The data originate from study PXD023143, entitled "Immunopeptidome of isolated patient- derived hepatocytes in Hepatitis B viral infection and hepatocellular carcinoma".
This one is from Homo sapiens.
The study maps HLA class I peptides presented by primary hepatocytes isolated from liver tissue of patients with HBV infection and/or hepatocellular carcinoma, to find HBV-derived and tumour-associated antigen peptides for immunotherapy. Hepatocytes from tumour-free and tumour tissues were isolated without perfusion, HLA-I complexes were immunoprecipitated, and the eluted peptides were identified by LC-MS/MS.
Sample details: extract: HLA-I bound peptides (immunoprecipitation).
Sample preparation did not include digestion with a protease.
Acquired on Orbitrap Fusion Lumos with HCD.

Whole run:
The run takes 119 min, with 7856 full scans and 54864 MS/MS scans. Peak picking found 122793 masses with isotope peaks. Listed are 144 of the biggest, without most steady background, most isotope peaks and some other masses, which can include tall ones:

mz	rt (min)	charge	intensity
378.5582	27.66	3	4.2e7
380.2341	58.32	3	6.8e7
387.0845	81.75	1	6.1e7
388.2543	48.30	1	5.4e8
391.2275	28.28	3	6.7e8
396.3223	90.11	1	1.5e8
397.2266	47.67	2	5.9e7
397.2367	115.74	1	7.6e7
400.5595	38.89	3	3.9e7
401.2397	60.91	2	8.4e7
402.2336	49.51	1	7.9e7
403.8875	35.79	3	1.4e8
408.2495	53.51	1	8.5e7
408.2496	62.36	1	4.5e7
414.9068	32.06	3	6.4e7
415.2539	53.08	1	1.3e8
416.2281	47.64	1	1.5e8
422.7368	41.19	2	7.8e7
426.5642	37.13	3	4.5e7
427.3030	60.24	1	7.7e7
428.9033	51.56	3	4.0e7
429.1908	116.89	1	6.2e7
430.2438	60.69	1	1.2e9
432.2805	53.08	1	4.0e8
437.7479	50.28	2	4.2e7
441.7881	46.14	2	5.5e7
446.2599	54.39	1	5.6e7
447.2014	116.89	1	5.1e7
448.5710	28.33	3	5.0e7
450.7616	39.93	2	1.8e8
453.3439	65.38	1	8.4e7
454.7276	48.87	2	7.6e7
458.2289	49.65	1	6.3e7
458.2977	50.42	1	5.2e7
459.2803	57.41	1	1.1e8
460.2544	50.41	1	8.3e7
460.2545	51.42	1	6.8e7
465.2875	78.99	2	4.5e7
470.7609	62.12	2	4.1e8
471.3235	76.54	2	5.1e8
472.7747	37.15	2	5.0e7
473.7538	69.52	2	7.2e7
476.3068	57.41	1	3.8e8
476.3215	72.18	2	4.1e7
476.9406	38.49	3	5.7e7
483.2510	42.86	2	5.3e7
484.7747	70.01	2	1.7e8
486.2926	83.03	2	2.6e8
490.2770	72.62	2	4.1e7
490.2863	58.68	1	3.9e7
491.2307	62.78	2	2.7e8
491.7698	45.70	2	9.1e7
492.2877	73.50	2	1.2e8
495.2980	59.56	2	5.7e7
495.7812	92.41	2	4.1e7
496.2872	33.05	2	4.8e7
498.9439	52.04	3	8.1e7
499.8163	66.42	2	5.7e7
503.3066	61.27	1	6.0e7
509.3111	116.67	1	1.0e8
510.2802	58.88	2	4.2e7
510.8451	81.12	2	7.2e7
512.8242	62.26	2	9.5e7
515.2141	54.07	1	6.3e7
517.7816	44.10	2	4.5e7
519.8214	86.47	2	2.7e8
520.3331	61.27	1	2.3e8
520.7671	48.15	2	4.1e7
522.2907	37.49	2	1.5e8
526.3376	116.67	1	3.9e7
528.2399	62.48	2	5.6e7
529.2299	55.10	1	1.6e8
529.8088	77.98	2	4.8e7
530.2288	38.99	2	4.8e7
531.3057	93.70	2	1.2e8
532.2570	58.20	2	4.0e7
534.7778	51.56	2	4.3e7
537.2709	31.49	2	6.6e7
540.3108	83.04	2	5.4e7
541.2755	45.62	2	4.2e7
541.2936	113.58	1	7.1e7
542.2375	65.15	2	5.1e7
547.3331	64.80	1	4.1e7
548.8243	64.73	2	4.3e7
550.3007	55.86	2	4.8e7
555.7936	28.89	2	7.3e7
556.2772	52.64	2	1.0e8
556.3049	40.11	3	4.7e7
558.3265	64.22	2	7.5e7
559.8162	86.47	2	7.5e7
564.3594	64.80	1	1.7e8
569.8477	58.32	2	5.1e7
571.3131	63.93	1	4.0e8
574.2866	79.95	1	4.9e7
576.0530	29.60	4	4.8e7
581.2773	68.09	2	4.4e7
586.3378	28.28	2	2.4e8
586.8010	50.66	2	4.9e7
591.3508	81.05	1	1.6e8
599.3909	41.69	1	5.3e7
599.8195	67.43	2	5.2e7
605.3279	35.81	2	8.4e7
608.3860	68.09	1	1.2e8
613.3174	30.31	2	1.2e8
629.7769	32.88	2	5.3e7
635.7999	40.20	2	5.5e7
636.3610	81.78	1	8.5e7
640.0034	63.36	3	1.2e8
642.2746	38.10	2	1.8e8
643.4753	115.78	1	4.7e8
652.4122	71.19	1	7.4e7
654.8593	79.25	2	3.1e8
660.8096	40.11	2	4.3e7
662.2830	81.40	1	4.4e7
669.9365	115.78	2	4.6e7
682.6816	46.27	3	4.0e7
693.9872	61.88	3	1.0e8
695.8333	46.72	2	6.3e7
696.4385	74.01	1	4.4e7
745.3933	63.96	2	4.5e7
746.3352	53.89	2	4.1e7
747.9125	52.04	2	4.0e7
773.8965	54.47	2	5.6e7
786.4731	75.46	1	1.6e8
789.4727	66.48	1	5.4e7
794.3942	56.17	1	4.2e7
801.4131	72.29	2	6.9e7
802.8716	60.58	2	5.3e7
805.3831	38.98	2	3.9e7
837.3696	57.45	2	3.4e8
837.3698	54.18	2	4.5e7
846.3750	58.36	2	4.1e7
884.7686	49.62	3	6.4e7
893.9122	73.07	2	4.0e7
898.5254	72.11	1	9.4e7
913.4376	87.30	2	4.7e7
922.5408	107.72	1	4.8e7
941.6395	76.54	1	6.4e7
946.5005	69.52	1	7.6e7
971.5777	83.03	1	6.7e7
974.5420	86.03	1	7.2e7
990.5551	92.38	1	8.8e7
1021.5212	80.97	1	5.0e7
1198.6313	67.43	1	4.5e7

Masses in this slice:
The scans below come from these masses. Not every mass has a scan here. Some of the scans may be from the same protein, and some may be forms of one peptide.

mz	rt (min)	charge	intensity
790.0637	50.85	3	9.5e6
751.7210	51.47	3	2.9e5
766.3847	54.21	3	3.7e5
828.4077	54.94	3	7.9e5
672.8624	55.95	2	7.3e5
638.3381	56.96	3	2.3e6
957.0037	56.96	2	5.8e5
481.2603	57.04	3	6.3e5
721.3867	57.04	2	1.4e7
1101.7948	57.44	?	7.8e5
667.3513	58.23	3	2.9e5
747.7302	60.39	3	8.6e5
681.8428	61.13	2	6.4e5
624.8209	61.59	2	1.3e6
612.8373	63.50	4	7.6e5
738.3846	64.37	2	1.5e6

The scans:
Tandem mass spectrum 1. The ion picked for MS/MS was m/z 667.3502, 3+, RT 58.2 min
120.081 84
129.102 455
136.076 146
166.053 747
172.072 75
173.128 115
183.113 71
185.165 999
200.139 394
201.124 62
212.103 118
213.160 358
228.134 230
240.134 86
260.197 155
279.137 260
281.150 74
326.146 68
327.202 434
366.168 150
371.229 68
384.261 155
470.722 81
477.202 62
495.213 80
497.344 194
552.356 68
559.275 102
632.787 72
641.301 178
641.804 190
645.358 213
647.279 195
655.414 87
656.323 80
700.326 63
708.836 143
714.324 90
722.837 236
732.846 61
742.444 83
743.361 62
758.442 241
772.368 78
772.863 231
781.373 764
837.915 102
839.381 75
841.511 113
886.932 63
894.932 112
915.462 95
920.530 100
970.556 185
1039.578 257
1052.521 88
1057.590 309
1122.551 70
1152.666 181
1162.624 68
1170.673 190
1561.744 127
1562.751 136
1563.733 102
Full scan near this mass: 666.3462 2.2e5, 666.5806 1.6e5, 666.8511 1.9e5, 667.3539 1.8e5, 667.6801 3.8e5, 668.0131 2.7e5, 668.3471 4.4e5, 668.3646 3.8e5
Peptide matches:
1. SLKDDPSQSANVLGEAQKL (0.90)
Ion assignments:
173.128,a2
183.113,b2-H2O
201.124,b2
260.197,y2
371.229,y3-NH3
470.722,b9-H2O++
559.275,b5
645.358,y6
656.323,b6
743.361,b7
758.442,y7

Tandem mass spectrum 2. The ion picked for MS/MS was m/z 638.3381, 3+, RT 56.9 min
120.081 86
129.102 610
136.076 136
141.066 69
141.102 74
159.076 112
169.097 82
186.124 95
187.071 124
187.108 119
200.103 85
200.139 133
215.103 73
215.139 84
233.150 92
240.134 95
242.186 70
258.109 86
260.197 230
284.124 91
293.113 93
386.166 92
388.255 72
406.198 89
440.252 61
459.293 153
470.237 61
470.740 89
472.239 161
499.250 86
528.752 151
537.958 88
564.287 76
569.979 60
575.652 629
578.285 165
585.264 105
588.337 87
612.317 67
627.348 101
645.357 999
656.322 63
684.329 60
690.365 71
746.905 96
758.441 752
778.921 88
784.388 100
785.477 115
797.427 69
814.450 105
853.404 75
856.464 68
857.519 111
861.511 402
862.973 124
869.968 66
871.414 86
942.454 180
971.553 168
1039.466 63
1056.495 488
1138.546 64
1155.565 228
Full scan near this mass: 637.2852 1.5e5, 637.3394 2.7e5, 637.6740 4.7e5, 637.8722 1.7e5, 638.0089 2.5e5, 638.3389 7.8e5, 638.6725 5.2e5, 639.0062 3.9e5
Relative to scan 1, the neutral mass is about 87.04 Da lighter. Recurring here: scan 1's y2, y6 and y7. Moved by the same mass: scan 1's b5 to 472.239 (b4 here), b7 to 656.322 (b6 here).
Peptide matches:
1. LKDDPSQSANVLGEAQKL (0.99)
Ion assignments:
141.066,int(SA-H2O)
159.076,int(SA)
187.071,int(GE)
200.103,int(AQ)
242.186,b2
258.109,int(GEA)
260.197,y2
386.166,int(GEAQ)
388.255,y3
459.293,y4
472.239,b4
528.752,b10++
578.285,b11++
585.264,int(PSQSAN)
588.337,y5
627.348,y6-H2O
645.357,y6
656.322,b6
758.441,y7
784.388,b7
853.404,b8-H2O
871.414,b8
942.454,b9
971.553,y9
1039.466,b10-NH3
1056.495,b10
1138.546,b11-NH3
1155.565,b11

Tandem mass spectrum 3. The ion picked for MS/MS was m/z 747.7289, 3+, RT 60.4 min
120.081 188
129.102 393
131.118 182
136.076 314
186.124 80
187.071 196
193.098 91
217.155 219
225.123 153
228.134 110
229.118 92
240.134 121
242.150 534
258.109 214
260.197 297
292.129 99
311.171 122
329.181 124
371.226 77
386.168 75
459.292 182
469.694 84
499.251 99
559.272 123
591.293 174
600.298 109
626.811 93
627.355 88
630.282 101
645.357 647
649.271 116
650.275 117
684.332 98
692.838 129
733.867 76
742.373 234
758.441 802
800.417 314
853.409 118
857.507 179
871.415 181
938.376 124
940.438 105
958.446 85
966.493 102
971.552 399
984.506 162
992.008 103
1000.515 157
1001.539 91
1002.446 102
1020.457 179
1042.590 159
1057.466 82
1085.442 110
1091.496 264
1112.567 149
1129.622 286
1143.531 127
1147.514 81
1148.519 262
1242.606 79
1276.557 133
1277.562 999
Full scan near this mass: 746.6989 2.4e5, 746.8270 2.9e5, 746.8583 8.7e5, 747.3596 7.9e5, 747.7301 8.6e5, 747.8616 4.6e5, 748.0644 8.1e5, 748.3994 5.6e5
Relative to scan 1, the neutral mass is about 241.14 Da heavier. The peaks in common include scan 1's y2, y6 and y7. Shifted by that mass: scan 1's b5 to 800.417 (b7 here), b7 to 984.506 (b9 here).
Peptide matches:
1. IQSLKDDPSQSANVLGEAQKL (0.99)
Ion assignments:
187.071,int(GE)
225.123,b2-NH3
242.150,b2
258.109,int(GEA)
260.197,y2
311.171,b3-H2O
329.181,b3
371.226,y3-NH3
386.168,int(GEAQ)
459.292,y4
591.293,b11-H2O++
600.298,b11++
626.811,b12-H2O++
645.357,y6
684.332,b13-NH3++
692.838,b13++
742.373,b14++
758.441,y7
800.417,b7
857.507,y8
966.493,b9-H2O
971.552,y9
984.506,b9
992.008,y19-NH3++
1000.515,y19++
1042.590,y10
1112.567,b10
1129.622,y11

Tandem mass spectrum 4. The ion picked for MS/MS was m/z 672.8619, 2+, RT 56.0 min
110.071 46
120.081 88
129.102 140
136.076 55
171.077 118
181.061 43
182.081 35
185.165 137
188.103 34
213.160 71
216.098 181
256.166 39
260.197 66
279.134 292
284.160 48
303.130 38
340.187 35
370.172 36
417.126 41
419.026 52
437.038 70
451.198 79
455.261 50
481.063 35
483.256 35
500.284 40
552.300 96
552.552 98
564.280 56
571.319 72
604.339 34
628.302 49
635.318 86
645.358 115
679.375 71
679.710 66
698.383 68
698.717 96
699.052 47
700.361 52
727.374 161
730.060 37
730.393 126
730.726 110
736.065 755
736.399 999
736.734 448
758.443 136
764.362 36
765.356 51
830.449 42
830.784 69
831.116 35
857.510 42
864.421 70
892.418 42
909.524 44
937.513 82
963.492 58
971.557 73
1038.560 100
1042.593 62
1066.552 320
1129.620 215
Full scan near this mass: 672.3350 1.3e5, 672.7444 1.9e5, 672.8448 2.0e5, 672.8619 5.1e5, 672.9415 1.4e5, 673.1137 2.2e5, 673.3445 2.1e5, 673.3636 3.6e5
Against scan 2, the neutral mass is about 568.28 Da lighter. Shared peaks include scan 2's y2, y6, y7 and y9. Moved by the same mass: scan 2's b7 to 216.098 (b2 here), b8 to 303.130 (b3 here).
Peptide matches:
1. SQSANVLGEAQKL (0.99)
Ion assignments:
188.103,a2
216.098,b2
260.197,y2
303.130,b3
645.358,y6
700.361,b7
758.443,y7
857.510,y8
971.557,y9
1042.593,y10
1129.620,y11

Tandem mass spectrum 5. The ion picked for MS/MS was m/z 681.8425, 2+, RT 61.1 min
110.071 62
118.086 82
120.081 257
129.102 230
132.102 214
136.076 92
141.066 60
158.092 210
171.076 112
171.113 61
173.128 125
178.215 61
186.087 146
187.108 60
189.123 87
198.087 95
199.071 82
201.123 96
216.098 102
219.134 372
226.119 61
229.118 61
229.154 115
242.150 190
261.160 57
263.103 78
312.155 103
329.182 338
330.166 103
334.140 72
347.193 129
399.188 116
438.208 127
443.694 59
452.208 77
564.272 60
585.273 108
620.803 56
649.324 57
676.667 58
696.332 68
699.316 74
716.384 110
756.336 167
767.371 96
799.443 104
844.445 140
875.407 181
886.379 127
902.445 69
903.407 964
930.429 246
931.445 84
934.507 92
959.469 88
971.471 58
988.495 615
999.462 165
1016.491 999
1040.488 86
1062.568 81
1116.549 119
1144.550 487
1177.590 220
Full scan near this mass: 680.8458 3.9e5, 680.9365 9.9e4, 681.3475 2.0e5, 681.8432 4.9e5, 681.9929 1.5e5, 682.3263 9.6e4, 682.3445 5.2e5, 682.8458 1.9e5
Peptide matches:
1. NADQRNGFIQSL (0.99)
Ion assignments:
120.081,imm(F)
132.102,y1
158.092,a2
186.087,b2
198.087,int(QS-H2O)
201.123,y2-H2O
216.098,int(QS)
219.134,y2
242.150,int(IQ)
261.160,int(FI)
329.182,y3-H2O
330.166,y3-NH3
347.193,y3
443.694,b8-NH3++
452.208,b8++
585.273,b5
699.316,b6
756.336,b7
875.407,a8
886.379,b8-NH3
903.407,b8
934.507,y8
988.495,a9
999.462,b9-NH3
1016.491,b9
1062.568,y9
1116.549,a10
1144.550,b10
1177.590,y10

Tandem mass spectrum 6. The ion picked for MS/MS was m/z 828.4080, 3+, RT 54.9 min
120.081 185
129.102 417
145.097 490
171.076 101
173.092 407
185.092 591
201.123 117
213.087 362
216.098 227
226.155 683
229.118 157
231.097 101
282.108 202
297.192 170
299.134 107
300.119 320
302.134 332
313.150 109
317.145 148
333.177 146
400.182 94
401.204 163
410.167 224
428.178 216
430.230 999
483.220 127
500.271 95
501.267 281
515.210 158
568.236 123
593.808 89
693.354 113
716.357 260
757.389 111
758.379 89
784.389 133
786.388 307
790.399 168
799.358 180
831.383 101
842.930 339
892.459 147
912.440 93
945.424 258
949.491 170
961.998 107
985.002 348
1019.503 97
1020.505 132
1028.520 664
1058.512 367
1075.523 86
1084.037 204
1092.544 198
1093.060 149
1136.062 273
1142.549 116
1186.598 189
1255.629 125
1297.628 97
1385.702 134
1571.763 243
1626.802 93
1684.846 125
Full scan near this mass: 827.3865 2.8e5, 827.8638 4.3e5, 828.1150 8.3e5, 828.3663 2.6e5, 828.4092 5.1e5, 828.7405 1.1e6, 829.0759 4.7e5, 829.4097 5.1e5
Peptide matches:
1. DPSQSANVLGEAQKLNDSQAPKAD (0.99)
Ion assignments:
185.092,a2
213.087,b2
216.098,int(SQ)
226.155,int(PK)
282.108,b3-H2O
297.192,int(APK)
300.119,b3
313.150,int(PSQ)
333.177,y3
400.182,a4
410.167,b4-H2O
428.178,b4
430.230,y4
501.267,y5
515.210,b5
568.236,b6-H2O
593.808,y11++
693.354,y13++
716.357,y7
786.388,y15++
799.358,b8
831.383,y8
842.930,y16++
892.459,y17++
912.440,b9
945.424,y9
949.491,y18++
985.002,y19++
1028.520,y20++
1058.512,y10
1084.037,y21-NH3++
1092.544,y21++
1136.062,y22++
1186.598,y11
1297.628,y12-NH3
1385.702,y13
1571.763,y15
1684.846,y16

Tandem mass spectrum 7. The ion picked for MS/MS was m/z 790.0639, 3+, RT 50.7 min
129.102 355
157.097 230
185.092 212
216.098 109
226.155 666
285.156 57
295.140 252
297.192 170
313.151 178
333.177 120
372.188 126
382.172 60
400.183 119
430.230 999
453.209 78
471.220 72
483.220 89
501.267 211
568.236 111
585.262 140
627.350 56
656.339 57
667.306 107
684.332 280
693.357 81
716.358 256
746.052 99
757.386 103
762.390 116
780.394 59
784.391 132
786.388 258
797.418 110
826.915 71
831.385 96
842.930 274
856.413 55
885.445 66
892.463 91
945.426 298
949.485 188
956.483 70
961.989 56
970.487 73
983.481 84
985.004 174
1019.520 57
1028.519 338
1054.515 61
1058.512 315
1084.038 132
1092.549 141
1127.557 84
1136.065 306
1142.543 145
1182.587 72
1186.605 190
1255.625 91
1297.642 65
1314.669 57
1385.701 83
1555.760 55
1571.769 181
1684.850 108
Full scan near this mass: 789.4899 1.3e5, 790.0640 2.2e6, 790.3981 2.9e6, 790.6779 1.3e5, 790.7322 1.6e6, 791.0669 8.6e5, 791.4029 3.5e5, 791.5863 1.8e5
Against scan 6, the neutral mass is about 115.03 Da lighter. Shared peaks include that scan's y16, y16++, y17++, y18++, y19++, y20++, y21++ and y22++. Moved by the same mass: scan 6's b3 to 185.092 (b2 here), b4 to 313.151 (b3 here), b5 to 400.183 (b4 here), b8 to 684.332 (b7 here), b9 to 797.418 (b8 here).
Peptide matches:
1. PSQSANVLGEAQKLNDSQAPKAD (0.99)
Ion assignments:
157.097,a2
185.092,b2
216.098,int(SQ)
226.155,int(PK)
285.156,a3
295.140,b3-H2O
297.192,int(APK)
313.151,b3
333.177,y3
372.188,a4
382.172,b4-H2O
400.183,b4
430.230,y4
453.209,b5-H2O
471.220,b5
501.267,y5
568.236,b6-NH3
585.262,b6
656.339,a7
667.306,b7-NH3
684.332,b7
693.357,y13++
716.358,y7
780.394,b8-NH3
784.391,prec-NH3+++
786.388,y15++
797.418,b8
826.915,b16++
831.385,y8
842.930,y16++
892.463,y17++
945.426,y9
949.485,y18++
983.481,b10
985.004,y19++
1019.520,y20-H2O++
1028.519,y20++
1054.515,b11
1058.512,y10
1084.038,y21-NH3++
1092.549,y21++
1127.557,y22-NH3++
1136.065,y22++
1186.605,y11
1297.642,y12-NH3
1314.669,y12
1385.701,y13
1571.769,y15
1684.850,y16

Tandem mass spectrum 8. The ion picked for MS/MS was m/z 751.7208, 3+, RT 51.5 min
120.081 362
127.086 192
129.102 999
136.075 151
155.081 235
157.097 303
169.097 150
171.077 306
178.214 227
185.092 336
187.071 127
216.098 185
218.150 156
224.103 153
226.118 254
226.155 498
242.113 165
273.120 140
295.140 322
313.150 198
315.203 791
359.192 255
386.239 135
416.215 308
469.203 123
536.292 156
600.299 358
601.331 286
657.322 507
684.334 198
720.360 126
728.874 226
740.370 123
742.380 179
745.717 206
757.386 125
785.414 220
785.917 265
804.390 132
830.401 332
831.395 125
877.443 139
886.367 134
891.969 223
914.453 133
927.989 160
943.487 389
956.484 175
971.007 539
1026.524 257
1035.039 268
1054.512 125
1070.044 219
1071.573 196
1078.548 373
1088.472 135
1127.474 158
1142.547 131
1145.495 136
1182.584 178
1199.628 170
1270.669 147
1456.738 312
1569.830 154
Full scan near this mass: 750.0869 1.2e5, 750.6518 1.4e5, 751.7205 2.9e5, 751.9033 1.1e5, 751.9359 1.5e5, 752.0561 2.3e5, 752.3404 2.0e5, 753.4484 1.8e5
Relative to scan 7, the neutral mass is about 115.03 Da lighter. Recurring here: scan 7's b2, b3, b7 and b11. Moved by the same mass: scan 7's y3 to 218.150 (y2 here), y4 to 315.203 (y3 here), y5 to 386.239 (y4 here), y7 to 601.331 (y6 here), y9 to 830.401 (y8 here).
Peptide matches:
1. PSQSANVLGEAQKLNDSQAPKA (0.99)
Ion assignments:
157.097,a2
169.097,int(AP)
185.092,b2
187.071,int(GE)
216.098,int(SQ)
218.150,y2
226.155,int(PK)
273.120,int(SAN)
295.140,b3-H2O
313.150,b3
315.203,y3
386.239,y4
536.292,y10++
601.331,y6
684.334,b7
720.360,y14-NH3++
728.874,y14++
745.717,prec-H2O+++
785.414,y15++
785.917,y15++ 13C
830.401,y8
891.969,y17++
943.487,y9
971.007,y19++
1026.524,y20-NH3++
1035.039,y20++
1054.512,b11
1070.044,y21-NH3++
1071.573,y10
1078.548,y21++
1182.584,b12
1199.628,y11
1270.669,y12
1456.738,y14
1569.830,y15

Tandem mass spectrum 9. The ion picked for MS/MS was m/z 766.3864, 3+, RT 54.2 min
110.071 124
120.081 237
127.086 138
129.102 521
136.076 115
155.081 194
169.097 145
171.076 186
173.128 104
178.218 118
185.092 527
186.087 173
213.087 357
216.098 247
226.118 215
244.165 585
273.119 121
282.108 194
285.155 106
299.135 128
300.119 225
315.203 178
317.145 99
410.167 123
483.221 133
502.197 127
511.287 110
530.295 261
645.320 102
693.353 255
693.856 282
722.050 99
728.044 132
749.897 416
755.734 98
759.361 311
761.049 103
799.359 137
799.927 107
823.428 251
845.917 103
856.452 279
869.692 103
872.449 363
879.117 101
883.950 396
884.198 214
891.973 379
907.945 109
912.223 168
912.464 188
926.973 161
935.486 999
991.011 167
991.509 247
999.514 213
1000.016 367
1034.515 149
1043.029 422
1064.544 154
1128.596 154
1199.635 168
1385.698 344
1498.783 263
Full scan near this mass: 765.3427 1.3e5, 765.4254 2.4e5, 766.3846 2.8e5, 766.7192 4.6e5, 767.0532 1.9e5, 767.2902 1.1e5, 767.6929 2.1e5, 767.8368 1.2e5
Against scan 6, this peptide measures about 186.06 Da lighter. Recurring here: that scan's b2, b3 and b8. Shifted by that mass: that scan's y4 to 244.165 (y2 here), y5 to 315.203 (y3 here), y7 to 530.295 (y5 here), y8 to 645.320 (y6 here), y9 to 759.361 (y7 here).
Peptide matches:
1. DPSQSANVLGEAQKLNDSQAPK (0.99)
Ion assignments:
129.102,y1-H2O
169.097,int(AP)
185.092,a2
186.087,int(AN)
213.087,b2
216.098,int(SQ)
244.165,y2
273.119,int(SAN)
282.108,b3-H2O
285.155,int(ANV)
300.119,b3
315.203,y3
410.167,b4-H2O
530.295,y5
645.320,y6
693.353,y13++
693.856,y13++ 13C
728.044,y21+++
749.897,y14++
759.361,y7
799.359,b8
856.452,y16++
872.449,y8
891.973,y17++
926.973,y18-NH3++
935.486,y18++
991.011,y19-NH3++
991.509,y19-NH3++ 13C
999.514,y19++
1000.016,y19++ 13C
1034.515,y20-NH3++
1043.029,y20++
1128.596,y10
1199.635,y11
1385.698,y13
1498.783,y14

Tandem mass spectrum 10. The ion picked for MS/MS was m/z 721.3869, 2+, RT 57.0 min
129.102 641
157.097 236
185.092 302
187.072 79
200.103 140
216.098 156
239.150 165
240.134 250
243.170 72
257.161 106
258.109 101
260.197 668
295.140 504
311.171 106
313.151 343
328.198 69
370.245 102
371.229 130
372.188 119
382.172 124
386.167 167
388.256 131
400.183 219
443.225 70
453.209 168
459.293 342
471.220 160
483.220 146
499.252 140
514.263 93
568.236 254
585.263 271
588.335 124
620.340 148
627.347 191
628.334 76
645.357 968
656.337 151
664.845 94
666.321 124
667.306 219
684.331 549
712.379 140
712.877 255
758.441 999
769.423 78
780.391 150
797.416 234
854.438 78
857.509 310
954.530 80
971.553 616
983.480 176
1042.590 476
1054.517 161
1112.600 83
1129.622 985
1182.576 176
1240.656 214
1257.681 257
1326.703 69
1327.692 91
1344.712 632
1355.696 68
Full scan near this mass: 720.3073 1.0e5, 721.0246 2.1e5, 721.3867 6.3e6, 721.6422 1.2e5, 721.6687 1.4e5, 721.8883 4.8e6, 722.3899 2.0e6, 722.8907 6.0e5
Against scan 4, the neutral mass is about 97.05 Da heavier. Shared peaks include scan 4's y2, y6, y7, y8, y9, y10 and y11. Shifted by that mass: scan 4's b2 to 313.151 (b3 here), b3 to 400.183 (b4 here), b7 to 797.416 (b8 here).
Peptide matches:
1. PSQSANVLGEAQKL (0.99)
Ion assignments:
157.097,a2
185.092,b2
187.072,int(GE)
200.103,int(AQ)
216.098,int(SQ)
243.170,y2-NH3
257.161,int(QK)
258.109,int(GEA)
260.197,y2
295.140,b3-H2O
313.151,b3
328.198,int(AQK)
370.245,y3-H2O
371.229,y3-NH3
372.188,a4
382.172,b4-H2O
386.167,int(GEAQ)
388.256,y3
400.183,b4
443.225,a5
453.209,b5-H2O
459.293,y4
471.220,b5
568.236,b6-NH3
585.263,b6
588.335,y5
620.340,y12-H2O++
627.347,y6-H2O
628.334,y6-NH3
645.357,y6
656.337,a7
666.321,b7-H2O
667.306,b7-NH3
684.331,b7
712.379,prec-H2O++
712.877,prec-NH3++
758.441,y7
769.423,a8
780.391,b8-NH3
797.416,b8
854.438,b9
857.509,y8
954.530,y9-NH3
971.553,y9
983.480,b10
1042.590,y10
1054.517,b11
1112.600,y11-NH3
1129.622,y11
1182.576,b12
1240.656,y12-NH3
1257.681,y12
1326.703,y13-H2O
1327.692,y13-NH3
1344.712,y13

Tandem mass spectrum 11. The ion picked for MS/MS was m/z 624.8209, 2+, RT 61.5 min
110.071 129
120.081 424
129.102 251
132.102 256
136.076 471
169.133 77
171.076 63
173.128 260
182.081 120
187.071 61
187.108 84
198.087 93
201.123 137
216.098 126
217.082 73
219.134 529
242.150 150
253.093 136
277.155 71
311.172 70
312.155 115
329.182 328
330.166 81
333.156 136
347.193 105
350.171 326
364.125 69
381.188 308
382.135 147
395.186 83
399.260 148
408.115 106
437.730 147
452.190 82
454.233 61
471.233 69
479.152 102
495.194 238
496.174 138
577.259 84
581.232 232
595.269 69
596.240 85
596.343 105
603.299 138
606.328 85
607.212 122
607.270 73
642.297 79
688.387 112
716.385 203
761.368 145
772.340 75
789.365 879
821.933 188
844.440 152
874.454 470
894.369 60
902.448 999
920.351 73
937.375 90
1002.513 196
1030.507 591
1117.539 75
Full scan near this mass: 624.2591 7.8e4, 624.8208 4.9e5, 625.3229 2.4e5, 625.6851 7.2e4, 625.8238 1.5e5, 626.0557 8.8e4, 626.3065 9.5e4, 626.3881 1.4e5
Relative to scan 5, this peptide measures about 114.04 Da lighter. Shared peaks include that scan's y1, y2 and y3. Moved by the same mass, divided by the ion's charge: scan 5's b5 to 471.233 (b4 here), b7 to 642.297 (b6 here), b8 to 789.365 (b7 here), b8++ to 395.186 (b7++ here), b9 to 902.448 (b8 here).
Peptide matches:
1. ADQRNGFIQSL (0.99)
Ion assignments:
120.081,imm(F)
132.102,y1
187.071,b2
198.087,int(QS-H2O)
201.123,y2-H2O
216.098,int(QS)
219.134,y2
242.150,int(IQ)
329.182,y3-H2O
330.166,y3-NH3
347.193,y3
395.186,b7++
471.233,b4
642.297,b6
761.368,a7
772.340,b7-NH3
789.365,b7
874.454,a8
902.448,b8
1002.513,a9
1030.507,b9
1117.539,b10

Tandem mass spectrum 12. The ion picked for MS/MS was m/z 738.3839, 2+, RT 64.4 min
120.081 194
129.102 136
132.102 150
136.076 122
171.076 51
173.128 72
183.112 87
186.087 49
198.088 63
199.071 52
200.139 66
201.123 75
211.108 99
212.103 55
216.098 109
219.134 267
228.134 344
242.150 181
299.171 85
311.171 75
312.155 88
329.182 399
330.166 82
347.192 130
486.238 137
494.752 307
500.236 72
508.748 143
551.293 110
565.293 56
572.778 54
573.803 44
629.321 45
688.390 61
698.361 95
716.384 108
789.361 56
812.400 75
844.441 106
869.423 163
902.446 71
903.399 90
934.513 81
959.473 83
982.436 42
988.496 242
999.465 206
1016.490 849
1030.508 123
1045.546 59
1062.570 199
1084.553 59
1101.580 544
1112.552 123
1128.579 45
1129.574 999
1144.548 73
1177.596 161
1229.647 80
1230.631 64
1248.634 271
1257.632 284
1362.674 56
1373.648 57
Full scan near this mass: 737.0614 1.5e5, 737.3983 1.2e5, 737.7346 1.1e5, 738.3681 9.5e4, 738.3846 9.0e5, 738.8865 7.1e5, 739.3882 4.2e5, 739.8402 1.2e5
Against scan 5, the neutral mass is about 113.08 Da heavier. The peaks in common include scan 5's y1, y2, y3, y8, y9 and y10. Shifted by that mass: scan 5's b2 to 299.171 (b3 here), b5 to 698.361 (b6 here), b6 to 812.400 (b7 here), b7 to 869.423 (b8 here), b8 to 1016.490 (b9 here).
Peptide matches:
1. LNADQRNGFIQSL (0.99)
Ion assignments:
120.081,imm(F)
132.102,y1
186.087,int(NA)
198.088,int(QS-H2O)
200.139,a2
201.123,y2-H2O
211.108,b2-NH3
216.098,int(QS)
219.134,y2
228.134,b2
242.150,int(IQ)
299.171,b3
329.182,y3-H2O
330.166,y3-NH3
347.192,y3
500.236,b9-NH3++
508.748,b9++
565.293,b10++
629.321,b11++
698.361,b6
812.400,b7
869.423,b8
934.513,y8
988.496,a9
999.465,b9-NH3
1016.490,b9
1045.546,y9-NH3
1062.570,y9
1101.580,a10
1112.552,b10-NH3
1129.574,b10
1177.596,y10
1229.647,a11
1230.631,y11-H2O
1248.634,y11
1257.632,b11
1362.674,y12

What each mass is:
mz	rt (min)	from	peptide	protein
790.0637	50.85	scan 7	PSQSANVLGEAQKLNDSQAPKAD	spa of Staphylococcus aureus, a contaminant
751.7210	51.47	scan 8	PSQSANVLGEAQKLNDSQAPKA	spa of Staphylococcus aureus, a contaminant
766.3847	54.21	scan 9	DPSQSANVLGEAQKLNDSQAPK	spa of Staphylococcus aureus, a contaminant
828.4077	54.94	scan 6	DPSQSANVLGEAQKLNDSQAPKAD	spa of Staphylococcus aureus, a contaminant
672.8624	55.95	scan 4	SQSANVLGEAQKL	spa of Staphylococcus aureus, a contaminant
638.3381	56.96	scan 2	LKDDPSQSANVLGEAQKL	spa of Staphylococcus aureus, a contaminant
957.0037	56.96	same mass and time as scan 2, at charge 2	LKDDPSQSANVLGEAQKL	spa of Staphylococcus aureus, a contaminant
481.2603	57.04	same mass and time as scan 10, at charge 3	PSQSANVLGEAQKL	spa of Staphylococcus aureus, a contaminant
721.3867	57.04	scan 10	PSQSANVLGEAQKL	spa of Staphylococcus aureus, a contaminant
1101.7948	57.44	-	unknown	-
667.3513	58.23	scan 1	SLKDDPSQSANVLGEAQKL	spa of Staphylococcus aureus, a contaminant
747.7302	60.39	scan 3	IQSLKDDPSQSANVLGEAQKL	spa of Staphylococcus aureus, a contaminant
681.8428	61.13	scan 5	NADQRNGFIQSL	spa of Staphylococcus aureus, a contaminant
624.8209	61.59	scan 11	ADQRNGFIQSL	spa of Staphylococcus aureus, a contaminant
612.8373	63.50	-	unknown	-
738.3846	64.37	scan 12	LNADQRNGFIQSL	spa of Staphylococcus aureus, a contaminant

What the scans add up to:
- Scans 1, 2, 3, 4, 5, 6, 7, 8, 9, 10, 11 and 12: 12 peptides of Immunoglobulin G-binding protein A (spa, P38507, Staphylococcus aureus), a common contaminant. These scans cover residues 56-94 of its 508 residues.